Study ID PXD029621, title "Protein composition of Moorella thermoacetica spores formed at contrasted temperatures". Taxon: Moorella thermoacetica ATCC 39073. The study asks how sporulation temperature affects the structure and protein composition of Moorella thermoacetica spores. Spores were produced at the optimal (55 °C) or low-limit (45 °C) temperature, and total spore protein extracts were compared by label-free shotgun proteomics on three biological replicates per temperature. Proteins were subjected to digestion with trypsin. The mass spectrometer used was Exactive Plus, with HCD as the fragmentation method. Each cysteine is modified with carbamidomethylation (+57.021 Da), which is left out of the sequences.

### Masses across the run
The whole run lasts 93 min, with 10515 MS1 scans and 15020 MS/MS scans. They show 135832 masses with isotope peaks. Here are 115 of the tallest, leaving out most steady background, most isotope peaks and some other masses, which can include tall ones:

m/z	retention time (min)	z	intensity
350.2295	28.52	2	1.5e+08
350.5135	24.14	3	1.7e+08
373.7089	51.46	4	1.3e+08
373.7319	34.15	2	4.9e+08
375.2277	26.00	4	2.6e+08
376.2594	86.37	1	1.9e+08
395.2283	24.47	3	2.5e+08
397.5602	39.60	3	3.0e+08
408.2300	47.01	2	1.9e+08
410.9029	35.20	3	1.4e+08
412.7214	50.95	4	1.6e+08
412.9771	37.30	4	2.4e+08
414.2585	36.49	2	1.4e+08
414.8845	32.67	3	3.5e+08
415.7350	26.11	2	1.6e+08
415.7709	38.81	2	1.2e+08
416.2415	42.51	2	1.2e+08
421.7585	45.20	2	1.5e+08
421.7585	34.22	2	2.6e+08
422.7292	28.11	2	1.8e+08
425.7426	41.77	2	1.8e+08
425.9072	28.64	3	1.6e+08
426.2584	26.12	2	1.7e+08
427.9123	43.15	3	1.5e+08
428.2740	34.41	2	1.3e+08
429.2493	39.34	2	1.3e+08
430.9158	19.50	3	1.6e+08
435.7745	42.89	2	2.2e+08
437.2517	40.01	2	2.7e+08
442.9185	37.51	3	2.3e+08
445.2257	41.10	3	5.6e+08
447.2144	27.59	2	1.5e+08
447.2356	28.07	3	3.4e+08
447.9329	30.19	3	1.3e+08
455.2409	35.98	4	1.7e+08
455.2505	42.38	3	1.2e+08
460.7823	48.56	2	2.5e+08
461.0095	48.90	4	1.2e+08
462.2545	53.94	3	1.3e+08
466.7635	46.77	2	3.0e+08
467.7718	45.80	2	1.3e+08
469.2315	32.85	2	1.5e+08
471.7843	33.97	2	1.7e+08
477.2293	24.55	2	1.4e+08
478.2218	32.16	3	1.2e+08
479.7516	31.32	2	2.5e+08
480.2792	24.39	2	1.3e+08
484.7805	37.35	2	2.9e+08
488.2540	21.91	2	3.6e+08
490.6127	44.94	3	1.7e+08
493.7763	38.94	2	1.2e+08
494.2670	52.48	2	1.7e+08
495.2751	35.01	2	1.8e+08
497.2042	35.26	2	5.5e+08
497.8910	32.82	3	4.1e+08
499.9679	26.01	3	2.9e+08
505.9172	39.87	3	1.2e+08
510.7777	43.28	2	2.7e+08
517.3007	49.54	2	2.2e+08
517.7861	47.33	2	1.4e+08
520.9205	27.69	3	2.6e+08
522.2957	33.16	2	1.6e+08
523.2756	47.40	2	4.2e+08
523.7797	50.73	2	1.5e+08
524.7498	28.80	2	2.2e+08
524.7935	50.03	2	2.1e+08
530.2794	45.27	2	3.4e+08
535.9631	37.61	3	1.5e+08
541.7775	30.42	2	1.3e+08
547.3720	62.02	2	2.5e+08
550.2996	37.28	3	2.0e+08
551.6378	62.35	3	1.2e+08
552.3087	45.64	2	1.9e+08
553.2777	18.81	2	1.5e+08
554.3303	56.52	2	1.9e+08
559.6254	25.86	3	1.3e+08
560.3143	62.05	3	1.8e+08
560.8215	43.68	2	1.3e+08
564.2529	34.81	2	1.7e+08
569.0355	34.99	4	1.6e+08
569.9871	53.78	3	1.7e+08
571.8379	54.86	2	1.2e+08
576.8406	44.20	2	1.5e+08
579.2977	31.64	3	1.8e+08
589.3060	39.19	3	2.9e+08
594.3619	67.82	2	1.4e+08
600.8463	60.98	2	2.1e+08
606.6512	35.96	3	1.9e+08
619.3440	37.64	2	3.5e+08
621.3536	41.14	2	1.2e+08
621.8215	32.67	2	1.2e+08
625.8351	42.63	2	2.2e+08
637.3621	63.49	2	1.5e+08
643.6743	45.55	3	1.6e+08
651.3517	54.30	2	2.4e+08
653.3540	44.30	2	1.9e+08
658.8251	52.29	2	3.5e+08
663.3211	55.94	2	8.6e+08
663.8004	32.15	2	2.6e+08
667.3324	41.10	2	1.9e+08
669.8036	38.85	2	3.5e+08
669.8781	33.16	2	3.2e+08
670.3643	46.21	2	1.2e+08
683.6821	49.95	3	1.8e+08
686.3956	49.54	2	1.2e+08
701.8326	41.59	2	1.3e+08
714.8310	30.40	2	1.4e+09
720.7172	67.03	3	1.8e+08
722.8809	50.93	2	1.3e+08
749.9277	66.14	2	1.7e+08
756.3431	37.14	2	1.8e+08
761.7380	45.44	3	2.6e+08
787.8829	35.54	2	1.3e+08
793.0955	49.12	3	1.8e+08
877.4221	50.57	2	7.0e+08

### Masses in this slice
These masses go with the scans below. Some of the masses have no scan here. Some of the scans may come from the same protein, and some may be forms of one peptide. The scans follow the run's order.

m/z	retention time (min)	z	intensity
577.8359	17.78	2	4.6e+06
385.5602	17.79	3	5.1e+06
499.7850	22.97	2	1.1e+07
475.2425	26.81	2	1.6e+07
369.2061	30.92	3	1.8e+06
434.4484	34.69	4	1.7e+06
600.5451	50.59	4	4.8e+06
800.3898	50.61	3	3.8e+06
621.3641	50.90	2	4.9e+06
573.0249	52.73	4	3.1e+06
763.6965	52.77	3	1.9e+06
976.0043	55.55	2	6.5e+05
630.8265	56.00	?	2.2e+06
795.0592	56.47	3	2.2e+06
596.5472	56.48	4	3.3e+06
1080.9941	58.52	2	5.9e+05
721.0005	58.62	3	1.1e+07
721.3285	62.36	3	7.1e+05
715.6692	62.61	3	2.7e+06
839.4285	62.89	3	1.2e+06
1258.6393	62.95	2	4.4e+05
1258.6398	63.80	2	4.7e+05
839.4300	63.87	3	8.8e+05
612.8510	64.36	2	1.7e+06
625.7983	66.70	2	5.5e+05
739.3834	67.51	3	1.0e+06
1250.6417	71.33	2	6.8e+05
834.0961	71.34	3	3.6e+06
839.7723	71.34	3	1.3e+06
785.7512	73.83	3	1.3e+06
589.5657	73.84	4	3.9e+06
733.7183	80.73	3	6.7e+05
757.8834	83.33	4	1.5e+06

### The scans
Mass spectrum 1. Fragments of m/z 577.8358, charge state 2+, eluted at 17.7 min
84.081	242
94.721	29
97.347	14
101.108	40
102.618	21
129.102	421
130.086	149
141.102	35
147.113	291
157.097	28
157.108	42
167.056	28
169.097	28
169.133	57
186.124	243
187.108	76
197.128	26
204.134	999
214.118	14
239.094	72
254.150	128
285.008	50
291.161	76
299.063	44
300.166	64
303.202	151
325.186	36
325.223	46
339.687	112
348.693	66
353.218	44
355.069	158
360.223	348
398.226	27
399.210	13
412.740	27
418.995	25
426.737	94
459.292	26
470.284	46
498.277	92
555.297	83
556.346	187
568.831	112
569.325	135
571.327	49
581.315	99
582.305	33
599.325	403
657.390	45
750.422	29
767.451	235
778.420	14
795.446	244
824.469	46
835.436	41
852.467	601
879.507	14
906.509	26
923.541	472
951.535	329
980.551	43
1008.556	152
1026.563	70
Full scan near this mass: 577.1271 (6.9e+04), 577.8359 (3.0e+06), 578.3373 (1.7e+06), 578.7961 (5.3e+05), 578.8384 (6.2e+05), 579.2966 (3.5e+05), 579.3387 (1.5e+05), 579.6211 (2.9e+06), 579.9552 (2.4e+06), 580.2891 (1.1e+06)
Call: RQNVTPVGVGK [99%]
Source protein: 5-hydroxybenzimidazole synthase BzaA (bzaA, Q2RHR4)
Annotation:
* 147.113 = y1
* 204.134 = y2
* 303.202 = y3
* 360.223 = y4
* 459.292 = y5
* 556.346 = y6
* 657.390 = y7
* 399.210 = b3
* 498.277 = b4
* 599.325 = b5
* 300.166 = b5^2
* 348.693 = b6^2
* 795.446 = b7
* 398.226 = b7^2
* 852.467 = b8
* 426.737 = b8^2
* 951.535 = b9
* 1008.556 = b10
* 129.102 = y1-H2O
* 130.086 = y1-NH3
* 186.124 = y2-H2O
* 187.108 = y2-NH3
* 980.551 = y10-H2O
* 581.315 = b5-H2O
* 291.161 = b5-H2O^2
* 339.687 = b6-H2O^2
* 778.420 = b7-NH3
* 835.436 = b8-NH3
* 470.284 = a4
* 571.327 = a5
* 767.451 = a7
* 824.469 = a8
* 923.541 = a9
* 568.831 = precursor-H2O^2
* 569.325 = precursor-NH3^2
* 157.097 = int(VG)
* 169.133 = int(PV-CO)
* 197.128 = int(PV)
* 214.118 = int(NV)
* 254.150 = int(PVG)
* 353.218 = int(PVGV)
* 84.081 = imm K-NH3
* 101.108 = imm K

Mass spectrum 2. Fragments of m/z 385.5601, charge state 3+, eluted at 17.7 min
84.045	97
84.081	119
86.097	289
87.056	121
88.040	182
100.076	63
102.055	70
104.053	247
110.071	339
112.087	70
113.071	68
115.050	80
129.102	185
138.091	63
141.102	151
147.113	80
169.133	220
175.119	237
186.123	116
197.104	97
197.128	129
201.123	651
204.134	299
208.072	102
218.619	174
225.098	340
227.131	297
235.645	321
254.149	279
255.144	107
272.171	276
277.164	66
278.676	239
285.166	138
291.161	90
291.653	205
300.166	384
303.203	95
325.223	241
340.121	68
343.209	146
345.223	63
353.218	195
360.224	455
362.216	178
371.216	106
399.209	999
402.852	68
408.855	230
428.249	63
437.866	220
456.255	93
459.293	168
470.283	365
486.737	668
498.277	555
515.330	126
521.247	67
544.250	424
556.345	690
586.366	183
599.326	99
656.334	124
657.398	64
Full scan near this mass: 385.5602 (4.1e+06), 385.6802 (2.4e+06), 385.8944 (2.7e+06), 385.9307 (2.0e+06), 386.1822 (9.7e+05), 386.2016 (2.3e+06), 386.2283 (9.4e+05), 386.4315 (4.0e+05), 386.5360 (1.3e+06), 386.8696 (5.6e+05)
Same neutral mass as scan 1, at another charge and at about the same time. Recurring here: that scan's b5^2, y1, y2, y3, y4, y5, y6 and y7.
Call: RQNVTPVGVGK [99%]
Source protein: 5-hydroxybenzimidazole synthase BzaA (bzaA, Q2RHR4)
Annotation:
* 147.113 = y1
* 204.134 = y2
* 303.203 = y3
* 360.224 = y4
* 459.293 = y5
* 556.345 = y6
* 278.676 = y6^2
* 657.398 = y7
* 285.166 = b2
* 399.209 = b3
* 498.277 = b4
* 599.326 = b5
* 300.166 = b5^2
* 129.102 = y1-H2O
* 186.123 = y2-H2O
* 291.161 = b5-H2O^2
* 291.653 = b5-NH3^2
* 371.216 = a3
* 470.283 = a4
* 254.149 = int(PVG)
* 353.218 = int(PVGV)
* 84.045 = imm Q-NH3
* 84.081 = imm K-NH3
* 87.056 = imm N
* 112.087 = imm R-NH3

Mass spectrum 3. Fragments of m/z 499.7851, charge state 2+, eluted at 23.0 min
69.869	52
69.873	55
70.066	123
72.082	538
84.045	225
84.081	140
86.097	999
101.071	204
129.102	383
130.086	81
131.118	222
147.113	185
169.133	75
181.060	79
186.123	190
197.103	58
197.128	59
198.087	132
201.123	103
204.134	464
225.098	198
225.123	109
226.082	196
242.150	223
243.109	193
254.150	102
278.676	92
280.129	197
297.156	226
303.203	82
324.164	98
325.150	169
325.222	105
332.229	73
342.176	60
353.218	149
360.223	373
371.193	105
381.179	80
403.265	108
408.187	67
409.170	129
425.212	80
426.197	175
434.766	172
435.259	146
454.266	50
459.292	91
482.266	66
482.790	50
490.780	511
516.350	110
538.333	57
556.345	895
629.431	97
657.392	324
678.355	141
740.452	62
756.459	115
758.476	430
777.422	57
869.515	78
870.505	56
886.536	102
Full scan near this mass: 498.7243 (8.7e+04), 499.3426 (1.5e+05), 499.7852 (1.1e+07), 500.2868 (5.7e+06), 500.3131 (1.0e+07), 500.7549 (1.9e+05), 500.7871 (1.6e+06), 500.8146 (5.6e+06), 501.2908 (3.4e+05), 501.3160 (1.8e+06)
Against scan 1, the neutral mass is about 156.10 Da lighter. Recurring here: that scan's y1, y2, y3, y4, y5, y6 and y7. Moved by the same mass: scan 1's b3 to 243.109 (b2 here), b4 to 342.176 (b3 here).
Call: QNVTPVGVGK [99%]
Source protein: 5-hydroxybenzimidazole synthase BzaA (bzaA, Q2RHR4)
Annotation:
* 147.113 = y1
* 204.134 = y2
* 303.203 = y3
* 360.223 = y4
* 459.292 = y5
* 556.345 = y6
* 278.676 = y6^2
* 657.392 = y7
* 756.459 = y8
* 870.505 = y9
* 243.109 = b2
* 342.176 = b3
* 129.102 = y1-H2O
* 130.086 = y1-NH3
* 186.123 = y2-H2O
* 225.098 = b2-H2O
* 226.082 = b2-NH3
* 324.164 = b3-H2O
* 325.150 = b3-NH3
* 425.212 = b4-H2O
* 426.197 = b4-NH3
* 678.355 = b7-H2O
* 777.422 = b8-H2O
* 101.071 = a1
* 490.780 = precursor-H2O^2
* 169.133 = int(PV-CO)
* 197.128 = int(PV)
* 201.123 = int(VT)
* 254.150 = int(PVG)
* 353.218 = int(PVGV)
* 70.066 = imm P
* 72.082 = imm V
* 84.045 = imm Q-NH3
* 84.081 = imm K-NH3
Probable co-eluting peptide: IQEILAGKK, charge 2, m/z 500.31; its peaks: b2 242.150, y3 332.229, b3 371.193, y4 403.265, y5 516.350, y6 629.431, y7 758.476, y8 886.536

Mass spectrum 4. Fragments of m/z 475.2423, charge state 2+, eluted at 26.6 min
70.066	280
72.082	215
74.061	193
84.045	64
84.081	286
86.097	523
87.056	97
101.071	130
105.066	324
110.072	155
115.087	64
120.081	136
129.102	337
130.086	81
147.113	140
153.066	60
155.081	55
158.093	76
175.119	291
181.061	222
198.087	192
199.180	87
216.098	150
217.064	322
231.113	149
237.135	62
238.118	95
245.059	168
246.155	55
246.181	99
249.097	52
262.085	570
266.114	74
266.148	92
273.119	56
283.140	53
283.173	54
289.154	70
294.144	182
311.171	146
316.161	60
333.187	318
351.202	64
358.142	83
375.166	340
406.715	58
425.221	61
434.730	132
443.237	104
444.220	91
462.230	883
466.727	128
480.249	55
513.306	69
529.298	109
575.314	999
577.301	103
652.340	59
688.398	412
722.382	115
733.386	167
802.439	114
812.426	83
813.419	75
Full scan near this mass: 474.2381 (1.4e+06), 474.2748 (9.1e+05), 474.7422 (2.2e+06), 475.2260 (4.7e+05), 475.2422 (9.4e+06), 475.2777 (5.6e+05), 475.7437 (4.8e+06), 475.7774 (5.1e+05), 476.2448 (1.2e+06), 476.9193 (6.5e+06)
Call: M[+15.9949]NLIESAR [99%]
Source protein: 5-hydroxybenzimidazole synthase BzaA (bzaA, Q2RHR4)
Annotation:
* 175.119 = y1
* 246.155 = y2
* 333.187 = y3
* 462.230 = y4
* 575.314 = y5
* 688.398 = y6
* 802.439 = y7
* 262.085 = b2
* 375.166 = b3
* 158.093 = y1-NH3
* 316.161 = y3-NH3
* 444.220 = y4-H2O
* 198.087 = b2-CH4SO
* 245.059 = b2-NH3
* 311.171 = b3-CH4SO
* 358.142 = b3-NH3
* 466.727 = precursor-NH3^2
* 84.045 = imm E-H2O
* 86.097 = imm L/I
* 87.056 = imm N

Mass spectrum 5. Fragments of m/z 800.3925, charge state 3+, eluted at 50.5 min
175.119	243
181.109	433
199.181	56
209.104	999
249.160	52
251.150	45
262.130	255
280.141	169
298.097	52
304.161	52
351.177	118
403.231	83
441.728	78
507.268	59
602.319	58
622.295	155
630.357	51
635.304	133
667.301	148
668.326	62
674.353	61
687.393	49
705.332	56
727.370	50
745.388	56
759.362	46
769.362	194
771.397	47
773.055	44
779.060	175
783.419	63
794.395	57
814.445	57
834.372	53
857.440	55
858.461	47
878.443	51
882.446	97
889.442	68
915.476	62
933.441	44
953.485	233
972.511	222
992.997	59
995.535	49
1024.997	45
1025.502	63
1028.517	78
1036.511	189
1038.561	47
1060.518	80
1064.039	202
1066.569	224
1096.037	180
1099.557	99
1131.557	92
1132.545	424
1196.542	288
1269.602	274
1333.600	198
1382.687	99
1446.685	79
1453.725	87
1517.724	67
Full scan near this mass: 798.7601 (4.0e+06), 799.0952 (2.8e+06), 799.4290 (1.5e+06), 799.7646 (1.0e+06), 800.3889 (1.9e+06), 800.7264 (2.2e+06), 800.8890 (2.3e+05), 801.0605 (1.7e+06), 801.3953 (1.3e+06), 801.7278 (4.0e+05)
Call: HAAAGVDFLALHCGTTM[+15.9949]NIVER [99%]
Source protein: 5-hydroxybenzimidazole synthase BzaA (bzaA, Q2RHR4)
Annotation:
* 175.119 = y1
* 304.161 = y2
* 403.231 = y3
* 630.357 = y5
* 878.443 = y7
* 1036.511 = y9
* 1196.542 = y10
* 1333.600 = y11
* 667.301 = y11^2
* 1446.685 = y12
* 1517.724 = y13
* 759.362 = y13^2
* 889.442 = y15^2
* 1024.997 = y18^2
* 1060.518 = y19^2
* 1096.037 = y20^2
* 1131.557 = y21^2
* 209.104 = b2
* 280.141 = b3
* 351.177 = b4
* 507.268 = b6
* 622.295 = b7
* 769.362 = b8
* 882.446 = b9
* 441.728 = b9^2
* 953.485 = b10
* 1066.569 = b11
* 602.319 = b12^2
* 814.445 = y7-CH4SO
* 972.511 = y9-CH4SO
* 1132.545 = y10-CH4SO
* 1269.602 = y11-CH4SO
* 635.304 = y11-CH4SO^2
* 1382.687 = y12-CH4SO
* 1453.725 = y13-CH4SO
* 727.370 = y13-CH4SO^2
* 857.440 = y15-CH4SO^2
* 992.997 = y18-CH4SO^2
* 1028.517 = y19-CH4SO^2
* 1064.039 = y20-CH4SO^2
* 1099.557 = y21-CH4SO^2
* 262.130 = b3-H2O
* 181.109 = a2
* 779.060 = precursor-CH4SO^3
* 794.395 = precursor-H2O^3
* 251.150 = int(LH)
* 298.097 = int(HC)
* 1025.502 = y18^2+i

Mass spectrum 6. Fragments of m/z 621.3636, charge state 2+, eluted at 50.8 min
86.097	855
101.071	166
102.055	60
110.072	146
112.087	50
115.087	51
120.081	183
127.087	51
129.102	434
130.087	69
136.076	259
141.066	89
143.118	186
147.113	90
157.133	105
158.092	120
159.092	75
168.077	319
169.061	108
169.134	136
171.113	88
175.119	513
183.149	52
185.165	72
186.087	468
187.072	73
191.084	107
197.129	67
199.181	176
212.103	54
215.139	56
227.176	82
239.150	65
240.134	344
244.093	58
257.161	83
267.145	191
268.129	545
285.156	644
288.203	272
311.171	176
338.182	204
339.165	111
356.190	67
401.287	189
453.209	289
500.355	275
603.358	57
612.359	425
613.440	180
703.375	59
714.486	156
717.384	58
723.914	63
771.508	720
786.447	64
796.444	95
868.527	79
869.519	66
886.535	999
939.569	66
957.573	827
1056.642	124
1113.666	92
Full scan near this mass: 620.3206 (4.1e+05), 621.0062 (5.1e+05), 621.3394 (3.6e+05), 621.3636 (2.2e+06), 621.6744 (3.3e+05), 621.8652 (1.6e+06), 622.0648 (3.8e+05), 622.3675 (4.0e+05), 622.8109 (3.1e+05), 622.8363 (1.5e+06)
Call: QGVADGTIVILR [99%]
Source protein: 5-hydroxybenzimidazole synthase BzaA (bzaA, Q2RHR4)
Annotation:
* 175.119 = y1
* 288.203 = y2
* 401.287 = y3
* 500.355 = y4
* 613.440 = y5
* 714.486 = y6
* 771.508 = y7
* 886.535 = y8
* 957.573 = y9
* 1056.642 = y10
* 1113.666 = y11
* 186.087 = b2
* 285.156 = b3
* 356.190 = b4
* 868.527 = y8-H2O
* 939.569 = y9-H2O
* 168.077 = b2-H2O
* 169.061 = b2-NH3
* 267.145 = b3-H2O
* 268.129 = b3-NH3
* 338.182 = b4-H2O
* 339.165 = b4-NH3
* 453.209 = b5-H2O
* 101.071 = a1
* 158.092 = a2
* 257.161 = a3
* 612.359 = precursor-H2O^2
* 143.118 = int(VA-CO)
* 171.113 = int(VA)
* 187.072 = int(AD)
* 197.129 = int(TI-H2O)
* 199.181 = int(IL-CO)
* 215.139 = int(TI)
* 227.176 = int(IL)
* 244.093 = int(ADG)
* 86.097 = imm L/I
* 112.087 = imm R-NH3

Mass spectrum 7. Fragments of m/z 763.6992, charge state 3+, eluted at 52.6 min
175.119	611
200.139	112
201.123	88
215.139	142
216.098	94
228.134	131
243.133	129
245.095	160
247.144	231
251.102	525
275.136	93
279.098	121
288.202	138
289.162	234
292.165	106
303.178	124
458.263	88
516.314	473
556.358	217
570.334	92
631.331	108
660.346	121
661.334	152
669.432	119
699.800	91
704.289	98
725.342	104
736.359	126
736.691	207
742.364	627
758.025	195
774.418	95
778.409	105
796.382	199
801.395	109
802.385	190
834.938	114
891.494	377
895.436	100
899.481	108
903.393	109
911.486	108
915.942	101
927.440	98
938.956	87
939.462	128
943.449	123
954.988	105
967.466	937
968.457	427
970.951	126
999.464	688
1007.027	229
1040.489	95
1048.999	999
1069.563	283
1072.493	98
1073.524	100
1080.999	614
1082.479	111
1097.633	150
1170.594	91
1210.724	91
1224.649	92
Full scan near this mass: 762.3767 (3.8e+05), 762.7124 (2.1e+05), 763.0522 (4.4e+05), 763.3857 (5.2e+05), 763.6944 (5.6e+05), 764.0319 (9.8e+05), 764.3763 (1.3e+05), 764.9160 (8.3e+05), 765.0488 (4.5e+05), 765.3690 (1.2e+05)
Call: KYGSSVNM[+15.9949]RDEDLFDVIER [99%]
Source protein: 5-hydroxybenzimidazole synthase BzaA (bzaA, Q2RHR4)
Annotation:
* 175.119 = y1
* 516.314 = y4
* 778.409 = y6
* 891.494 = y7
* 927.440 = y15^2
* 970.951 = y16^2
* 999.464 = y17^2
* 1080.999 = y18^2
* 292.165 = b2
* 736.359 = b7
* 699.800 = b12^2
* 895.436 = y15-CH4SO^2
* 938.956 = y16-CH4SO^2
* 967.466 = y17-CH4SO^2
* 1048.999 = y18-CH4SO^2
* 275.136 = b2-NH3
* 742.364 = precursor-CH4SO^3
* 758.025 = precursor-NH3^3
* 939.462 = y16-CH4SO^2+i

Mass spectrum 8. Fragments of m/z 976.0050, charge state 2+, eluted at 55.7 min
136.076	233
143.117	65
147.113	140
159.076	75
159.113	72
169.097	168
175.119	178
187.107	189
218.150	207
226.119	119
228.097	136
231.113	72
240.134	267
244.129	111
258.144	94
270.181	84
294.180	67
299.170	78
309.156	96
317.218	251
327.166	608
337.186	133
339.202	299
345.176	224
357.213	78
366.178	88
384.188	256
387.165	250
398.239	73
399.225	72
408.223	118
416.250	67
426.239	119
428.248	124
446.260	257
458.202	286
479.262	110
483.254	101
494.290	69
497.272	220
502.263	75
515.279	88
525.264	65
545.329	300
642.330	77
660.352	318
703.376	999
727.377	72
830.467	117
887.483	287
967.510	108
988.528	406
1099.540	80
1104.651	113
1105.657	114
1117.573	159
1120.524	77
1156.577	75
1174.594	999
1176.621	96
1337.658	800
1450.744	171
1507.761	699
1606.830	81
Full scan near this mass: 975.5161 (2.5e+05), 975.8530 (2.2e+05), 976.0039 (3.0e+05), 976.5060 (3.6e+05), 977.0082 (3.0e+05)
Call: VSASVGLYGETGGIDVEVAK [99%]
Source protein: 5-hydroxybenzimidazole synthase BzaA (bzaA, Q2RHR4)
Annotation:
* 147.113 = y1
* 218.150 = y2
* 317.218 = y3
* 446.260 = y4
* 545.329 = y5
* 660.352 = y6
* 830.467 = y8
* 887.483 = y9
* 988.528 = y10
* 1117.573 = y11
* 1174.594 = y12
* 1337.658 = y13
* 1450.744 = y14
* 1507.761 = y15
* 1606.830 = y16
* 187.107 = b2
* 258.144 = b3
* 345.176 = b4
* 428.248 = y4-H2O
* 1156.577 = y12-H2O
* 169.097 = b2-H2O
* 240.134 = b3-H2O
* 327.166 = b4-H2O
* 483.254 = b6-H2O
* 159.113 = a2
* 159.076 = int(SA)
* 226.119 = int(SVG-H2O)
* 244.129 = int(SVG)
* 270.181 = int(VGL)
* 357.213 = int(SVGL)
* 399.225 = int(VEVA)
* 136.076 = imm Y

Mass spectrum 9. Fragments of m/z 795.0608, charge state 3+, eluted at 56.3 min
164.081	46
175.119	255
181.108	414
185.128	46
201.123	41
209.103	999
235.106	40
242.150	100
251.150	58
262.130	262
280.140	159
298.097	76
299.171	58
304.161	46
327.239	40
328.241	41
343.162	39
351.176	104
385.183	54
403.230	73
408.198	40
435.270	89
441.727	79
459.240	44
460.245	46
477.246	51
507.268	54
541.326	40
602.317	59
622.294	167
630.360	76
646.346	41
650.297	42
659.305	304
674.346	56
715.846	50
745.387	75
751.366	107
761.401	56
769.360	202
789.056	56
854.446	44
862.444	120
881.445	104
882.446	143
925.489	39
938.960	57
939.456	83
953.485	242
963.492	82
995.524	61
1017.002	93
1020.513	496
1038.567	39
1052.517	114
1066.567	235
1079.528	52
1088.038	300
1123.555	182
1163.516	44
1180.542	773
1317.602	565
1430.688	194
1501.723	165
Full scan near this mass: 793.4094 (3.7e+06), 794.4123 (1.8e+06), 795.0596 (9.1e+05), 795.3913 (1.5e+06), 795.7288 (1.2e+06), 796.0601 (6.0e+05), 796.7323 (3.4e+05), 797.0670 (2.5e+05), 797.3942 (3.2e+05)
Compared with scan 5, this peptide measures about 16.00 Da lighter. The peaks in common include scan 5's b9^2, b10, b11, b12^2, y1, y2, y3 and y5. Shifted by that mass, divided by the ion's charge: that scan's y7 to 862.444, y9 to 1020.513, y10 to 1180.542, y11 to 1317.602, y11^2 to 659.305.
Call: HAAAGVDFLALHCGTTMNIVER [99%]
Source protein: 5-hydroxybenzimidazole synthase BzaA (bzaA, Q2RHR4)
Annotation:
* 175.119 = y1
* 304.161 = y2
* 403.230 = y3
* 630.360 = y5
* 761.401 = y6
* 862.444 = y7
* 963.492 = y8
* 1020.513 = y9
* 1180.542 = y10
* 1317.602 = y11
* 659.305 = y11^2
* 1430.688 = y12
* 715.846 = y12^2
* 1501.723 = y13
* 751.366 = y13^2
* 881.445 = y15^2
* 938.960 = y16^2
* 1017.002 = y18^2
* 1052.517 = y19^2
* 1088.038 = y20^2
* 1123.555 = y21^2
* 209.103 = b2
* 280.140 = b3
* 351.176 = b4
* 408.198 = b5
* 507.268 = b6
* 622.294 = b7
* 769.360 = b8
* 385.183 = b8^2
* 882.446 = b9
* 441.727 = b9^2
* 953.485 = b10
* 477.246 = b10^2
* 1066.567 = b11
* 602.317 = b12^2
* 1163.516 = y10-NH3
* 650.297 = y11-H2O^2
* 1079.528 = y20-NH3^2
* 262.130 = b3-H2O
* 181.108 = a2
* 854.446 = a9
* 925.489 = a10
* 1038.567 = a11
* 789.056 = precursor-H2O^3
* 185.128 = int(LA)
* 251.150 = int(LH)
* 298.097 = int(HC)
* 299.171 = int(AAGV)
* 343.162 = int(AGVD)
* 435.270 = int(LALH)
* 939.456 = y16^2+i

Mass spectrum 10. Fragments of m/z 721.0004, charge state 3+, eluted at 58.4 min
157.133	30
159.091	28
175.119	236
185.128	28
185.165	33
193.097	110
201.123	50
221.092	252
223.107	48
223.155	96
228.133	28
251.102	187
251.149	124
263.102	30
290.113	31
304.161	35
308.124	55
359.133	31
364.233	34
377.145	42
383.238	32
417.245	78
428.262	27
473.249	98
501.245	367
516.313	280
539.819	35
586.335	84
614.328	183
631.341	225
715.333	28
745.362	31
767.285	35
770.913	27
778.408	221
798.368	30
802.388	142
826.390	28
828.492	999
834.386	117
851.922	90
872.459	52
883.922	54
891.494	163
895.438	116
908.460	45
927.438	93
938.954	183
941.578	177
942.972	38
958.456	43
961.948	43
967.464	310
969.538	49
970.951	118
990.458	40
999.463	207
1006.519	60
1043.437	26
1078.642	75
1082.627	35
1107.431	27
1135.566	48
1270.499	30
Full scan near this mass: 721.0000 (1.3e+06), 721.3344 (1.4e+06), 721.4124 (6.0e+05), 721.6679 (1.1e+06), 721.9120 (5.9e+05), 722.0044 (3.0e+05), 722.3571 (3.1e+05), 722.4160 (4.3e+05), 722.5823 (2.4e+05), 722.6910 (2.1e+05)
Compared with scan 7, this peptide measures about 128.10 Da lighter. The peaks in common include scan 7's y1, y4, y6, y7, y15^2, y16^2 and y17^2.
Call: YGSSVNM[+15.9949]RDEDLFDVIER [99%]
Source protein: 5-hydroxybenzimidazole synthase BzaA (bzaA, Q2RHR4)
Annotation:
* 175.119 = y1
* 304.161 = y2
* 417.245 = y3
* 516.313 = y4
* 631.341 = y5
* 778.408 = y6
* 891.494 = y7
* 1006.519 = y8
* 1135.566 = y9
* 834.386 = y13^2
* 883.922 = y14^2
* 927.438 = y15^2
* 970.951 = y16^2
* 999.463 = y17^2
* 221.092 = b2
* 308.124 = b3
* 1270.499 = b11
* 802.388 = y13-CH4SO^2
* 851.922 = y14-CH4SO^2
* 895.438 = y15-CH4SO^2
* 938.954 = y16-CH4SO^2
* 961.948 = y16-H2O^2
* 967.464 = y17-CH4SO^2
* 990.458 = y17-H2O^2
* 290.113 = b3-H2O
* 377.145 = b4-H2O
* 193.097 = a2

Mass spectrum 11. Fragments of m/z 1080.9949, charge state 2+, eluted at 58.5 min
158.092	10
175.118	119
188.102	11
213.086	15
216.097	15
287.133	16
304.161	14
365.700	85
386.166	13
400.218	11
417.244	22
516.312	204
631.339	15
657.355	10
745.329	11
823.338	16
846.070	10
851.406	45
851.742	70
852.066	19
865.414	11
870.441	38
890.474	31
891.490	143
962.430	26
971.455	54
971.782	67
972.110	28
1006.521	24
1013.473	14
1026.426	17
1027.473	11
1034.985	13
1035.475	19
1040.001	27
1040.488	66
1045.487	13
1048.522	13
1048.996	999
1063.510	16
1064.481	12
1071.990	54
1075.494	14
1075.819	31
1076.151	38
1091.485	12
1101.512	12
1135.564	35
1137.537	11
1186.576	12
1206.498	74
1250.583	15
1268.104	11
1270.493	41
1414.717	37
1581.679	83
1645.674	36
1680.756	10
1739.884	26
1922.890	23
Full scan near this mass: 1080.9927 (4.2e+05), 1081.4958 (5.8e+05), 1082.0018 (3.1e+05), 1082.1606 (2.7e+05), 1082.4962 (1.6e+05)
The same neutral mass as scan 10, in a different charge state and at about the same time. The peaks in common include scan 10's y1, y2, y3, y4, y5, y7, y8 and y9.
Call: YGSSVNM[+15.9949]RDEDLFDVIER [99%]
Source protein: 5-hydroxybenzimidazole synthase BzaA (bzaA, Q2RHR4)
Annotation:
* 175.118 = y1
* 304.161 = y2
* 417.244 = y3
* 516.312 = y4
* 631.339 = y5
* 891.490 = y7
* 1006.521 = y8
* 1135.564 = y9
* 1250.583 = y10
* 1026.426 = b9
* 1270.493 = b11
* 1645.674 = b14
* 823.338 = b14^2
* 158.092 = y1-NH3
* 287.133 = y2-NH3
* 400.218 = y3-NH3
* 1922.890 = y16-H2O
* 962.430 = y16-NH3^2
* 1206.498 = b11-CH4SO
* 1581.679 = b14-CH4SO
* 1048.996 = precursor-CH4SO^2
* 1071.990 = precursor-H2O^2

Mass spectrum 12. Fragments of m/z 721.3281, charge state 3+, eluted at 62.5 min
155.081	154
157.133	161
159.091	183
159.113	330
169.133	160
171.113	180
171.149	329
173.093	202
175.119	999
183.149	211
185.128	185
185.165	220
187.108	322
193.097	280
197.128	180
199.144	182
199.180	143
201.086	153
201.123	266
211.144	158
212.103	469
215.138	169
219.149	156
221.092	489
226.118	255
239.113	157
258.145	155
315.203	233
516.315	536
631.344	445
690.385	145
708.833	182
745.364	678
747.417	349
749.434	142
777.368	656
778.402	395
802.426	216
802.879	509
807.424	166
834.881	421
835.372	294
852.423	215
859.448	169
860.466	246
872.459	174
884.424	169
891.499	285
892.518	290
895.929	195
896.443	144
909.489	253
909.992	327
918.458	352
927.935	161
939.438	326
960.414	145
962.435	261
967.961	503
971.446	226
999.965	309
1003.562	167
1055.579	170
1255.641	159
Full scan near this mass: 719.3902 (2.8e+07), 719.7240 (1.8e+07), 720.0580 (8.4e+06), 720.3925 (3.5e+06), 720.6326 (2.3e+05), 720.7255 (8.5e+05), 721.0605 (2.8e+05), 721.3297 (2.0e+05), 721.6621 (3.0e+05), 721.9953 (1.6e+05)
Compared with scan 10, the neutral mass is about 0.98 Da heavier. Shared peaks include that scan's b2, y1, y4, y5, y6 and y7. Shifted by that mass, divided by the ion's charge: scan 10's y13^2 to 834.881, y14^2 to 884.424, y15^2 to 927.935, y16^2 to 971.446, y17^2 to 999.965.
Call: YGSSVN[+0.9840]M[+15.9949]RDEDLFDVIER [99%]
Source protein: 5-hydroxybenzimidazole synthase BzaA (bzaA, Q2RHR4)
Annotation:
* 175.119 = y1
* 516.315 = y4
* 631.344 = y5
* 778.402 = y6
* 891.499 = y7
* 777.368 = y12^2
* 834.881 = y13^2
* 884.424 = y14^2
* 927.935 = y15^2
* 971.446 = y16^2
* 999.965 = y17^2
* 221.092 = b2
* 745.364 = y12-CH4SO^2
* 802.879 = y13-CH4SO^2
* 895.929 = y15-CH4SO^2
* 962.435 = y16-H2O^2
* 967.961 = y17-CH4SO^2
* 193.097 = a2

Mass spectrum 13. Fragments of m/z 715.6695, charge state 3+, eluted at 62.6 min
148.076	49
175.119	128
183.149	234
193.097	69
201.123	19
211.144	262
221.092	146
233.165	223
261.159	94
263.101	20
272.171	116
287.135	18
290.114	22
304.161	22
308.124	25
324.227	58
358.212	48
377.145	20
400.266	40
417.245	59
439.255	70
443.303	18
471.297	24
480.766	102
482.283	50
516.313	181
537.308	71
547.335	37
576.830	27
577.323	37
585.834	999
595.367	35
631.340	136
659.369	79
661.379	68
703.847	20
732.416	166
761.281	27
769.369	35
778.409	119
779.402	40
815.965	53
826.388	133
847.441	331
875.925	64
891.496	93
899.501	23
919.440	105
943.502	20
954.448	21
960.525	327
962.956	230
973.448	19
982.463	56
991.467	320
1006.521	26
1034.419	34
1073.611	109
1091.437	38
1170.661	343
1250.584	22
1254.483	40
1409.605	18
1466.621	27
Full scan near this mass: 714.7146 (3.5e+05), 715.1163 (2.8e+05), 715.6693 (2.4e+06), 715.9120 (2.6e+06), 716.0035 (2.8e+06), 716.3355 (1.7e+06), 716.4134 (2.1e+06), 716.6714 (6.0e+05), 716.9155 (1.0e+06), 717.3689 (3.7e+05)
Compared with scan 11, the neutral mass is about 15.99 Da lighter. The peaks in common include scan 11's y1, y2, y3, y4, y5, y7, y8 and y10.
Call: YGSSVNMRDEDLFDVIER [99%]
Source protein: 5-hydroxybenzimidazole synthase BzaA (bzaA, Q2RHR4)
Annotation:
* 175.119 = y1
* 304.161 = y2
* 417.245 = y3
* 516.313 = y4
* 631.340 = y5
* 778.409 = y6
* 891.496 = y7
* 1006.521 = y8
* 1250.584 = y10
* 703.847 = y11^2
* 769.369 = y12^2
* 826.388 = y13^2
* 875.925 = y14^2
* 919.440 = y15^2
* 962.956 = y16^2
* 991.467 = y17^2
* 221.092 = b2
* 308.124 = b3
* 287.135 = y2-NH3
* 954.448 = y16-NH3^2
* 982.463 = y17-H2O^2
* 290.114 = b3-H2O
* 377.145 = b4-H2O
* 193.097 = a2

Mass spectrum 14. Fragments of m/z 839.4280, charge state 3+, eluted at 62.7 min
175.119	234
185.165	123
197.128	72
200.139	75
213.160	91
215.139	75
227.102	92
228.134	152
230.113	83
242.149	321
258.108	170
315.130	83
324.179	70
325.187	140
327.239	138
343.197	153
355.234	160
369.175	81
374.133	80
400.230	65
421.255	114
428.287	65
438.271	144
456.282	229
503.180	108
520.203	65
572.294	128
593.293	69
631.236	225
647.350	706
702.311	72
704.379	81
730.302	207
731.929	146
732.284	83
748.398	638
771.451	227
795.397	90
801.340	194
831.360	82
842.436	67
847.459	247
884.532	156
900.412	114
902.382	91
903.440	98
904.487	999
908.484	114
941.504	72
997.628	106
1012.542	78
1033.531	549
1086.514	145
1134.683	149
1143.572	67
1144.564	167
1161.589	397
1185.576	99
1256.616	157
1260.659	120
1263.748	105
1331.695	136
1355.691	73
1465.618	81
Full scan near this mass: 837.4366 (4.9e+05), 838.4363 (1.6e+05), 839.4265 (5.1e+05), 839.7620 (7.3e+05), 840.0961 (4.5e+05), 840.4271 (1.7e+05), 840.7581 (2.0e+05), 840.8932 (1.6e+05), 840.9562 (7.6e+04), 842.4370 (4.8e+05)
Call: AGLITPEM[+15.9949]EQVAVQEGVTPEFVR [99%]
Source protein: 5-hydroxybenzimidazole synthase BzaA (bzaA, Q2RHR4)
Annotation:
* 175.119 = y1
* 421.255 = y3
* 647.350 = y5
* 324.179 = y5^2
* 748.398 = y6
* 847.459 = y7
* 904.487 = y8
* 1033.531 = y9
* 1161.589 = y10
* 1260.659 = y11
* 1331.695 = y12
* 242.149 = b3
* 355.234 = b4
* 456.282 = b5
* 1086.514 = b10
* 1185.576 = b11
* 1256.616 = b12
* 1355.691 = b13
* 1143.572 = y10-H2O
* 1144.564 = y10-NH3
* 572.294 = y10-H2O^2
* 438.271 = b5-H2O
* 327.239 = a4
* 428.287 = a5
* 197.128 = int(IT-H2O)
* 200.139 = int(QV-CO)
* 215.139 = int(IT)
* 227.102 = int(PE)
* 228.134 = int(QV)
* 230.113 = int(EQ-CO)
* 258.108 = int(EQ)
* 315.130 = int(QEG)
* 503.180 = int(PEM[+15.9949]E)
* 631.236 = int(PEM[+15.9949]EQ)
* 730.302 = int(PEM[+15.9949]EQV)

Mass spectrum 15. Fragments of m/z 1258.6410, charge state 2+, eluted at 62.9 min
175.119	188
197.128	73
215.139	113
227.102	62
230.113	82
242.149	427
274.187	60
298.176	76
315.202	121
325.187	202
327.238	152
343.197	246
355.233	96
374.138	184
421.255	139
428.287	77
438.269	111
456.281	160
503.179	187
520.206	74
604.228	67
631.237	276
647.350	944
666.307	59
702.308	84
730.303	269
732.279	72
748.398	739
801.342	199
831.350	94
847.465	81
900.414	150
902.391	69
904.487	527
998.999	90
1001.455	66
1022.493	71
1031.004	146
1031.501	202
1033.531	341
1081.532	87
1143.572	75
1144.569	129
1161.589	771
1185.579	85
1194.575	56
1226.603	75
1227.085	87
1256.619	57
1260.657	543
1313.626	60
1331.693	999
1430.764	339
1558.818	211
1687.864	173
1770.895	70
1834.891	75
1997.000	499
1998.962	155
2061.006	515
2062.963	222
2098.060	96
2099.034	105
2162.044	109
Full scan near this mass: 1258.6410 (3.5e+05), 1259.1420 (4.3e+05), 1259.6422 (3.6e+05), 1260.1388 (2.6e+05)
The same neutral mass as scan 14, at another charge and at about the same time. Shared peaks include scan 14's y5, y6, y7, y8, y9, y10, y11 and y12.
Call: AGLITPEM[+15.9949]EQVAVQEGVTPEFVR [99%]
Source protein: 5-hydroxybenzimidazole synthase BzaA (bzaA, Q2RHR4)
Annotation:
* 175.119 = y1
* 274.187 = y2
* 421.255 = y3
* 647.350 = y5
* 748.398 = y6
* 847.465 = y7
* 904.487 = y8
* 1033.531 = y9
* 1161.589 = y10
* 1260.657 = y11
* 1331.693 = y12
* 1430.764 = y13
* 1558.818 = y14
* 1687.864 = y15
* 1834.891 = y16
* 2061.006 = y18
* 1031.004 = y18^2
* 2162.044 = y19
* 1081.532 = y19^2
* 242.149 = b3
* 355.233 = b4
* 456.281 = b5
* 1185.579 = b11
* 1256.619 = b12
* 1143.572 = y10-H2O
* 1144.569 = y10-NH3
* 1770.895 = y16-CH4SO
* 1997.000 = y18-CH4SO
* 998.999 = y18-CH4SO^2
* 1022.493 = y18-NH3^2
* 438.269 = b5-H2O
* 327.238 = a4
* 428.287 = a5
* 197.128 = int(IT-H2O)
* 215.139 = int(IT)
* 227.102 = int(PE)
* 298.176 = int(VTP)
* 374.138 = int(PEM[+15.9949])
* 503.179 = int(PEM[+15.9949]E)
* 631.237 = int(PEM[+15.9949]EQ)
* 730.303 = int(PEM[+15.9949]EQV)
* 1031.501 = y18^2+i

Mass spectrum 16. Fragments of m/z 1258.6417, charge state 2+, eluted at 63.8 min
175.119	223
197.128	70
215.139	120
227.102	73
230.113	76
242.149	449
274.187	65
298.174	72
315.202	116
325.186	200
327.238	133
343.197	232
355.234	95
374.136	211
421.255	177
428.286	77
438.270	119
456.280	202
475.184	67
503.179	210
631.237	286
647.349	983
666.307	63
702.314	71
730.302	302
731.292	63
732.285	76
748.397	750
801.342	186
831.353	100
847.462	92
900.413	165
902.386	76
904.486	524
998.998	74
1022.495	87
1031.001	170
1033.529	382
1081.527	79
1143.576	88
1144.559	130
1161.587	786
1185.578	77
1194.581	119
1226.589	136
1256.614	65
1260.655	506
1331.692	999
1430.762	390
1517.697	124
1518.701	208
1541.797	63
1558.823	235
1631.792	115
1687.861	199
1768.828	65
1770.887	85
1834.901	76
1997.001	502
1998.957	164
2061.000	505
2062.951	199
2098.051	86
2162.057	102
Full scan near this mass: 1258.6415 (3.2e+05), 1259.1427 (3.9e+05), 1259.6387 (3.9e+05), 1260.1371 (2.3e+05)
Same precursor as scan 15. The peaks in common include that scan's y13, y14, y15, y16, y18, y18^2, y19 and y19^2.
Call: AGLITPEM[+15.9949]EQVAVQEGVTPEFVR [99%]
Source protein: 5-hydroxybenzimidazole synthase BzaA (bzaA, Q2RHR4)
Annotation:
* 175.119 = y1
* 274.187 = y2
* 421.255 = y3
* 647.349 = y5
* 748.397 = y6
* 847.462 = y7
* 904.486 = y8
* 1033.529 = y9
* 1161.587 = y10
* 1260.655 = y11
* 1331.692 = y12
* 1430.762 = y13
* 1558.823 = y14
* 1687.861 = y15
* 1834.901 = y16
* 2061.000 = y18
* 1031.001 = y18^2
* 2162.057 = y19
* 1081.527 = y19^2
* 242.149 = b3
* 355.234 = b4
* 456.280 = b5
* 1185.578 = b11
* 1256.614 = b12
* 1143.576 = y10-H2O
* 1144.559 = y10-NH3
* 1541.797 = y14-NH3
* 1997.001 = y18-CH4SO
* 998.998 = y18-CH4SO^2
* 1022.495 = y18-NH3^2
* 2098.051 = y19-CH4SO
* 438.270 = b5-H2O
* 327.238 = a4
* 428.286 = a5
* 197.128 = int(IT-H2O)
* 215.139 = int(IT)
* 227.102 = int(PE)
* 298.174 = int(VTP)
* 374.136 = int(PEM[+15.9949])
* 475.184 = int(TPEM[+15.9949])
* 503.179 = int(PEM[+15.9949]E)
* 631.237 = int(PEM[+15.9949]EQ)
* 730.302 = int(PEM[+15.9949]EQV)

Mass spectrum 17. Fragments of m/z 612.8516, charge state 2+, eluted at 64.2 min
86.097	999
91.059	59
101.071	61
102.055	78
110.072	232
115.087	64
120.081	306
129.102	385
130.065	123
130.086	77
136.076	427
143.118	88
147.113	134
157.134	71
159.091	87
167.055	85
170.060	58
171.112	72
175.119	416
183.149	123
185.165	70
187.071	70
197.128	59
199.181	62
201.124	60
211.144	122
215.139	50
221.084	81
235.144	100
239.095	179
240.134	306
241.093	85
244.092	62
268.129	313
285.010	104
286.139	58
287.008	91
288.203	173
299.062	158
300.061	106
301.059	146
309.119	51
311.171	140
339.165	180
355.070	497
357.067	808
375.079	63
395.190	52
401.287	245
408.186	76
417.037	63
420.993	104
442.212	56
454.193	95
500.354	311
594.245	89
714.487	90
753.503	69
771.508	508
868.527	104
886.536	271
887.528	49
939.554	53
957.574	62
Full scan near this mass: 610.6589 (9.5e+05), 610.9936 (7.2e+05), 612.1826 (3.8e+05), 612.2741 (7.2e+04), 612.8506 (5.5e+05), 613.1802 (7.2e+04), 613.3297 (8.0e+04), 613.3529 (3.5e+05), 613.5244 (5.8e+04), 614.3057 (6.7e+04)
Compared with scan 6, the neutral mass is about 17.02 Da lighter. Recurring here: that scan's y1, y2, y3, y4, y6, y7, y8 and y9. Shifted by that mass: scan 6's b3 to 268.129, b4 to 339.165.
Call: [-17.0265]-QGVADGTIVILR [99%]
Source protein: 5-hydroxybenzimidazole synthase BzaA (bzaA, Q2RHR4)
Annotation:
* 175.119 = y1
* 288.203 = y2
* 401.287 = y3
* 500.354 = y4
* 714.487 = y6
* 771.508 = y7
* 886.536 = y8
* 957.574 = y9
* 268.129 = b3
* 339.165 = b4
* 454.193 = b5
* 753.503 = y7-H2O
* 868.527 = y8-H2O
* 939.554 = y9-H2O
* 240.134 = a3
* 311.171 = a4
* 143.118 = int(VA-CO)
* 171.112 = int(VA)
* 187.071 = int(AD)
* 197.128 = int(TI-H2O)
* 215.139 = int(TI)
* 244.092 = int(ADG)
* 286.139 = int(VAD)
* 86.097 = imm L/I
* 101.071 = imm Q

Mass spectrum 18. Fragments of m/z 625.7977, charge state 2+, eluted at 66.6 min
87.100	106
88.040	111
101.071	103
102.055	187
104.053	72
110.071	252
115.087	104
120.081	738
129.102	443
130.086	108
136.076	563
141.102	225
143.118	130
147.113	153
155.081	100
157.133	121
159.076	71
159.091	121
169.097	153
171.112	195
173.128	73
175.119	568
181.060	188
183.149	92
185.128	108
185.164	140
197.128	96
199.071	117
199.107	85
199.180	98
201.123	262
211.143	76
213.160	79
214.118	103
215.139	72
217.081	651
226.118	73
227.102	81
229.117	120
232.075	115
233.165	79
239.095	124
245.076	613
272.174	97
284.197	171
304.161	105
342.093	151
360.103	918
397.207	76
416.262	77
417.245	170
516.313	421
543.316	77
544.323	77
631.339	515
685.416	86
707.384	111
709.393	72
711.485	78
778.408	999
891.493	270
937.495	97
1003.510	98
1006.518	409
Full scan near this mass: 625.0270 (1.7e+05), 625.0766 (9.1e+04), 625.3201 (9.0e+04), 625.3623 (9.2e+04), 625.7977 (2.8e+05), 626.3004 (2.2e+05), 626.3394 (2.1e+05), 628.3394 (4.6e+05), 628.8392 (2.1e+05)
Against scan 13, the neutral mass is about 894.41 Da lighter. Shared peaks include scan 13's y1, y2, y3, y4, y5, y6, y7 and y8.
Call: DEDLFDVIER [99%]
Source protein: 5-hydroxybenzimidazole synthase BzaA (bzaA, Q2RHR4)
Annotation:
* 175.119 = y1
* 304.161 = y2
* 417.245 = y3
* 516.313 = y4
* 631.339 = y5
* 778.408 = y6
* 891.493 = y7
* 1006.518 = y8
* 245.076 = b2
* 360.103 = b3
* 342.093 = b3-H2O
* 88.040 = a1
* 217.081 = a2
* 185.164 = int(VI-CO)
* 201.123 = int(DL-CO)
* 213.160 = int(VI)
* 229.117 = int(DL)
* 102.055 = imm E
* 120.081 = imm F

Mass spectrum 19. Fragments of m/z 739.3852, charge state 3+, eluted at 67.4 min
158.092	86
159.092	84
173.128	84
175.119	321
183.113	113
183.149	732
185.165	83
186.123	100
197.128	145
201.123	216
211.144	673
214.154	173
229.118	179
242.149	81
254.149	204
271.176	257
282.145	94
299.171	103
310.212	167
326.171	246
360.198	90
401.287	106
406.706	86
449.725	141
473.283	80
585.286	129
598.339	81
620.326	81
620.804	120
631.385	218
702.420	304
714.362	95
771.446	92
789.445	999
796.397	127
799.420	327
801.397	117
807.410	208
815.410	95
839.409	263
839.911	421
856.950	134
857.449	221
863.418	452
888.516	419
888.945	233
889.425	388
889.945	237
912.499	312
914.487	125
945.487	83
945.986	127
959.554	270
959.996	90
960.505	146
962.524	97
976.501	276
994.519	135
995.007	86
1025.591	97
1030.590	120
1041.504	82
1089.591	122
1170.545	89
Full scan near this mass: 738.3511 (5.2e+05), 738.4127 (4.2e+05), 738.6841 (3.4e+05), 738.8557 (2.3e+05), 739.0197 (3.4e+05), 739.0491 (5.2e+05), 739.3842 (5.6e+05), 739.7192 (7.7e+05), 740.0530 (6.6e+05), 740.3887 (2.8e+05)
Call: IDPLVSYGGSHLIGWM[+15.9949]LANR as its M+1 isotope [90%]; IDPLVSYGGSHLIGW[+15.9949]MLANR as its M+1 isotope [10%]
The site of the modification is ambiguous.
Source protein: 5-hydroxybenzimidazole synthase BzaA (bzaA, Q2RHR4)
Annotation for the leading candidate:
* 175.119 = y1
* 360.198 = y3
* 473.283 = y4
* 863.418 = y7
* 976.501 = y8
* 1089.591 = y9
* 714.362 = y13^2
* 839.409 = y15^2
* 888.945 = y16^2
* 945.487 = y17^2
* 229.118 = b2
* 326.171 = b3
* 158.092 = y1-NH3
* 799.420 = y7-CH4SO
* 912.499 = y8-CH4SO
* 1025.591 = y9-CH4SO
* 807.410 = y15-CH4SO^2
* 856.950 = y16-CH4SO^2
* 201.123 = a2
* 299.171 = int(LAN)
* 310.212 = int(PLV)
* 159.092 = imm W
* 839.911 = y15^2+i
* 857.449 = y16-CH4SO^2+i
* 945.986 = y17^2+i

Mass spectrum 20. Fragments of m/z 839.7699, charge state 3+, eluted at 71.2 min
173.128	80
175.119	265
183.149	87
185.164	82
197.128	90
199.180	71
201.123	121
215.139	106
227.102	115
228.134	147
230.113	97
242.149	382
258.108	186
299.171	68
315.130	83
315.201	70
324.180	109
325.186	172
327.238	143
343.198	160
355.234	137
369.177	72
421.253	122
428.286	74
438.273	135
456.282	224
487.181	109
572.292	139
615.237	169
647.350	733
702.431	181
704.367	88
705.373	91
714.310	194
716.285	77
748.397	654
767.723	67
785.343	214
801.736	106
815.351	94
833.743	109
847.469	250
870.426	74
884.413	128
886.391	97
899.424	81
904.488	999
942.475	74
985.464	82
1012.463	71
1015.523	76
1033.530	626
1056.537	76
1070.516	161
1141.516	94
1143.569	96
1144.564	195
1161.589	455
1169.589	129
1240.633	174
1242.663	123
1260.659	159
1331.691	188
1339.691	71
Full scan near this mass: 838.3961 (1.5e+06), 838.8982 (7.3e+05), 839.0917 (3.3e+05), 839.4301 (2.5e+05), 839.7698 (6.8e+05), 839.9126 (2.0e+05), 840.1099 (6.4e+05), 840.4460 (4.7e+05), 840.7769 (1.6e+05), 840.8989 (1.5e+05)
Call: AGLITPEM[+15.9949]EQVAVQEGVTPEFVR as its M+1 isotope [85%]
Source protein: 5-hydroxybenzimidazole synthase BzaA (bzaA, Q2RHR4)
Annotation:
* 175.119 = y1
* 421.253 = y3
* 647.350 = y5
* 324.180 = y5^2
* 748.397 = y6
* 847.469 = y7
* 904.488 = y8
* 1033.530 = y9
* 1161.589 = y10
* 1260.659 = y11
* 1331.691 = y12
* 242.149 = b3
* 355.234 = b4
* 456.282 = b5
* 1015.523 = y9-H2O
* 1143.569 = y10-H2O
* 1144.564 = y10-NH3
* 572.292 = y10-H2O^2
* 438.273 = b5-H2O
* 327.238 = a4
* 428.286 = a5
* 173.128 = int(VT-CO)
* 197.128 = int(IT-H2O)
* 201.123 = int(VT)
* 215.139 = int(IT)
* 227.102 = int(PE)
* 228.134 = int(QV)
* 230.113 = int(EQ-CO)
* 258.108 = int(EQ)
* 299.171 = int(QVA)
* 315.130 = int(QEG)

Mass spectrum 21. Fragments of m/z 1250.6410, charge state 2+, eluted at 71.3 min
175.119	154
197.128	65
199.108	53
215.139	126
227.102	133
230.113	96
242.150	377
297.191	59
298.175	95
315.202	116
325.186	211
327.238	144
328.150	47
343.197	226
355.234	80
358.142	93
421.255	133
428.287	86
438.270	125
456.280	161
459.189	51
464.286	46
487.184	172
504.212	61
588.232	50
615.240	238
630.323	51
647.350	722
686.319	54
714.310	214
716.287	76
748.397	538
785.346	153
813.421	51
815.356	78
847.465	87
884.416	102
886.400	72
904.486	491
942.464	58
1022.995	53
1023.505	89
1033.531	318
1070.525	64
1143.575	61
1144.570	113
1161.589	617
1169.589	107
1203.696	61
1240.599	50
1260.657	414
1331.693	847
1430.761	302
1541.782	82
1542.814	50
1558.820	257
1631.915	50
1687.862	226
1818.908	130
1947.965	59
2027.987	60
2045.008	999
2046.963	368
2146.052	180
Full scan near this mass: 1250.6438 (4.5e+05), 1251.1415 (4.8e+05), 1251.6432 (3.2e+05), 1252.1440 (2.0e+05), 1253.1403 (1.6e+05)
Relative to scan 14, this peptide measures about 15.99 Da lighter. Recurring here: that scan's y5, y6, y7, y8, y9, y10, y11 and y12. Moved by the same mass: that scan's b10 to 1070.525, b11 to 1169.589.
Call: AGLITPEMEQVAVQEGVTPEFVR [99%]
Source protein: 5-hydroxybenzimidazole synthase BzaA (bzaA, Q2RHR4)
Annotation:
* 175.119 = y1
* 421.255 = y3
* 647.350 = y5
* 748.397 = y6
* 847.465 = y7
* 904.486 = y8
* 1033.531 = y9
* 1161.589 = y10
* 1260.657 = y11
* 1331.693 = y12
* 1430.761 = y13
* 1558.820 = y14
* 1687.862 = y15
* 1818.908 = y16
* 2045.008 = y18
* 1022.995 = y18^2
* 2146.052 = y19
* 242.150 = b3
* 355.234 = b4
* 456.280 = b5
* 813.421 = b8
* 942.464 = b9
* 1070.525 = b10
* 1169.589 = b11
* 630.323 = y5-NH3
* 1143.575 = y10-H2O
* 1144.570 = y10-NH3
* 1541.782 = y14-NH3
* 2027.987 = y18-NH3
* 438.270 = b5-H2O
* 327.238 = a4
* 428.287 = a5
* 197.128 = int(IT-H2O)
* 199.108 = int(TP)
* 215.139 = int(IT)
* 227.102 = int(PE)
* 298.175 = int(VTP)
* 328.150 = int(TPE)
* 358.142 = int(PEM)
* 459.189 = int(TPEM)
* 487.184 = int(PEME)
* 615.240 = int(PEMEQ)
* 714.310 = int(PEMEQV)
* 1023.505 = y18^2+i

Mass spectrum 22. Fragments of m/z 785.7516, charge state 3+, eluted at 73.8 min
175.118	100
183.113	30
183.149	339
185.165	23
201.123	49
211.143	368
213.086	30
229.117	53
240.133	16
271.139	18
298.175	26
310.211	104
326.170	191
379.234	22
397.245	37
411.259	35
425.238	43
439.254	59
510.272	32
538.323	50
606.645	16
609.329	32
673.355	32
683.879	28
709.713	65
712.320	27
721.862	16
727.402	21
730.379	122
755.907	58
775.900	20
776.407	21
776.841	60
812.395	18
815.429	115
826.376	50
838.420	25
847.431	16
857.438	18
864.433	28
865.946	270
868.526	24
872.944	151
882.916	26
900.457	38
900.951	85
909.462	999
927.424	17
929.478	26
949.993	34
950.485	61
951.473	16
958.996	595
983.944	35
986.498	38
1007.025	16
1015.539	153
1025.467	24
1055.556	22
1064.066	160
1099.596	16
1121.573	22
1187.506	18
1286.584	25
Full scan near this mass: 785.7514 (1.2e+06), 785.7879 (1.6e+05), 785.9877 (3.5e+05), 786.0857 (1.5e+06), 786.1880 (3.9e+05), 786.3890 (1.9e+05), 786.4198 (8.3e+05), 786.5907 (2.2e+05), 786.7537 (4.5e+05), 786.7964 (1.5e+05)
Call: IDPLVSYGGSHLIGWMLANRR [99%]
Source protein: 5-hydroxybenzimidazole synthase BzaA (bzaA, Q2RHR4)
Annotation:
* 175.118 = y1
* 683.879 = y11^2
* 755.907 = y13^2
* 865.946 = y15^2
* 909.462 = y16^2
* 958.996 = y17^2
* 1015.539 = y18^2
* 1064.066 = y19^2
* 709.713 = y19^3
* 1121.573 = y20^2
* 229.117 = b2
* 326.170 = b3
* 439.254 = b4
* 538.323 = b5
* 929.478 = y7-NH3
* 986.498 = y8-NH3
* 775.900 = y14-NH3^2
* 857.438 = y15-NH3^2
* 900.457 = y16-H2O^2
* 900.951 = y16-NH3^2
* 949.993 = y17-H2O^2
* 950.485 = y17-NH3^2
* 1007.025 = y18-NH3^2
* 1055.556 = y19-NH3^2
* 201.123 = a2
* 298.175 = a3
* 411.259 = a4
* 183.149 = int(PL-CO)
* 211.143 = int(PL)
* 213.086 = int(DP)
* 310.211 = int(PLV)
* 397.245 = int(PLVS)
* 425.238 = int(DPLV)
* 776.407 = y14-NH3^2+i

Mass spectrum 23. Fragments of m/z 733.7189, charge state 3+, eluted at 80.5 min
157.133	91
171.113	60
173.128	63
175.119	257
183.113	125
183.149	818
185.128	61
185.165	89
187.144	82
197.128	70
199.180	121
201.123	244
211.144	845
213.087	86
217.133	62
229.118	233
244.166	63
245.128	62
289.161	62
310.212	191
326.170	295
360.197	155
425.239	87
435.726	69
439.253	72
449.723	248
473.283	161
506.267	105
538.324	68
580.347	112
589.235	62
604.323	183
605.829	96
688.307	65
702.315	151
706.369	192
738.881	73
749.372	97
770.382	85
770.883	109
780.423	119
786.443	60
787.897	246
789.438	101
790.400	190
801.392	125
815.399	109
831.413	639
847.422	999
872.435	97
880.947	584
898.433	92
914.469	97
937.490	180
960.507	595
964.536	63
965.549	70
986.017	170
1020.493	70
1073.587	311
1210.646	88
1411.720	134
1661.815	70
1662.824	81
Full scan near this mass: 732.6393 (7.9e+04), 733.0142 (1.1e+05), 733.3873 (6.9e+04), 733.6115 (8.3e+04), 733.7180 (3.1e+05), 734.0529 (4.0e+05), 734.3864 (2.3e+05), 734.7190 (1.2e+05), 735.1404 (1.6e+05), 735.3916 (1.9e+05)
Compared with scan 22, this peptide measures about 156.10 Da lighter. The peaks in common include that scan's b2, b3, b4, b5 and y1. Shifted by that mass, divided by the ion's charge: scan 22's y11^2 to 605.829 (y10^2 here), y15^2 to 787.897 (y14^2 here), y16^2 to 831.413 (y15^2 here), y17^2 to 880.947 (y16^2 here), y18^2 to 937.490 (y17^2 here).
Call: IDPLVSYGGSHLIGWMLANR [99%]
Source protein: 5-hydroxybenzimidazole synthase BzaA (bzaA, Q2RHR4)
Annotation:
* 175.119 = y1
* 289.161 = y2
* 360.197 = y3
* 473.283 = y4
* 604.323 = y5
* 790.400 = y6
* 847.422 = y7
* 960.507 = y8
* 1073.587 = y9
* 1210.646 = y10
* 605.829 = y10^2
* 1411.720 = y13
* 706.369 = y13^2
* 787.897 = y14^2
* 1661.815 = y15
* 831.413 = y15^2
* 880.947 = y16^2
* 937.490 = y17^2
* 986.017 = y18^2
* 229.118 = b2
* 326.170 = b3
* 439.253 = b4
* 538.324 = b5
* 872.435 = y16-NH3^2
* 201.123 = a2
* 157.133 = int(LA-CO)
* 171.113 = int(IG)
* 183.149 = int(PL-CO)
* 185.128 = int(LA)
* 211.144 = int(PL)
* 213.087 = int(DP)
* 310.212 = int(PLV)
* 425.239 = int(DPLV)
* 1662.824 = y15+i

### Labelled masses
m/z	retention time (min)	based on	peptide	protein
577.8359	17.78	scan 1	RQNVTPVGVGK	bzaA
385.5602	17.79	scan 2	RQNVTPVGVGK	bzaA
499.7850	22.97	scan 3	QNVTPVGVGK	bzaA
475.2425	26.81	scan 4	M[+15.9949]NLIESAR	bzaA
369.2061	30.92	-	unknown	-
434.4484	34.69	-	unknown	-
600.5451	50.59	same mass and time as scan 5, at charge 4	HAAAGVDFLALHCGTTM[+15.9949]NIVER	bzaA
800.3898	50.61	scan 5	HAAAGVDFLALHCGTTM[+15.9949]NIVER	bzaA
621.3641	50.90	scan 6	QGVADGTIVILR	bzaA
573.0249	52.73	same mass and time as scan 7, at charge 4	KYGSSVNM[+15.9949]RDEDLFDVIER	bzaA
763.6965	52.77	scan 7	KYGSSVNM[+15.9949]RDEDLFDVIER	bzaA
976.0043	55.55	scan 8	VSASVGLYGETGGIDVEVAK	bzaA
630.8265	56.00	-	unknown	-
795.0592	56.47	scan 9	HAAAGVDFLALHCGTTMNIVER	bzaA
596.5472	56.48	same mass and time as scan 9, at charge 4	HAAAGVDFLALHCGTTMNIVER	bzaA
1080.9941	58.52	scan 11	YGSSVNM[+15.9949]RDEDLFDVIER	bzaA
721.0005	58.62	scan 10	YGSSVNM[+15.9949]RDEDLFDVIER	bzaA
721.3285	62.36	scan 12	YGSSVN[+0.9840]M[+15.9949]RDEDLFDVIER	bzaA
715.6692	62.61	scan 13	YGSSVNMRDEDLFDVIER	bzaA
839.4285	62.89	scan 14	AGLITPEM[+15.9949]EQVAVQEGVTPEFVR	bzaA
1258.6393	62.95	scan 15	AGLITPEM[+15.9949]EQVAVQEGVTPEFVR	bzaA
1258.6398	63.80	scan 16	AGLITPEM[+15.9949]EQVAVQEGVTPEFVR	bzaA
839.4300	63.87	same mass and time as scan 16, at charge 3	AGLITPEM[+15.9949]EQVAVQEGVTPEFVR	bzaA
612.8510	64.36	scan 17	[-17.0265]-QGVADGTIVILR	bzaA
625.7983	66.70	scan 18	DEDLFDVIER	bzaA
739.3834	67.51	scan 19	IDPLVSYGGSHLIGWM[+15.9949]LANR as its M+1 isotope (site uncertain)	bzaA
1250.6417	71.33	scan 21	AGLITPEMEQVAVQEGVTPEFVR	bzaA
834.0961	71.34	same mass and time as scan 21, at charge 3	AGLITPEMEQVAVQEGVTPEFVR	bzaA
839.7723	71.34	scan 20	AGLITPEM[+15.9949]EQVAVQEGVTPEFVR as its M+1 isotope	bzaA
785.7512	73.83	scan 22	IDPLVSYGGSHLIGWMLANRR	bzaA
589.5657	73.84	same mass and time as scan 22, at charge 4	IDPLVSYGGSHLIGWMLANRR	bzaA
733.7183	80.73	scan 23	IDPLVSYGGSHLIGWMLANR	bzaA
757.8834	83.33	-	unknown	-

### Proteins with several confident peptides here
- Scans 1, 2, 3, 4, 5, 6, 7, 8, 9, 10, 11, 12, 13, 14, 15, 16, 17, 18, 19, 20, 21, 22 and 23: 12 peptides of 5-hydroxybenzimidazole synthase BzaA (bzaA, Q2RHR4). These scans cover residues 1-43, 47-57, 63-82, 133-173 and 180-200 of its 432 residues.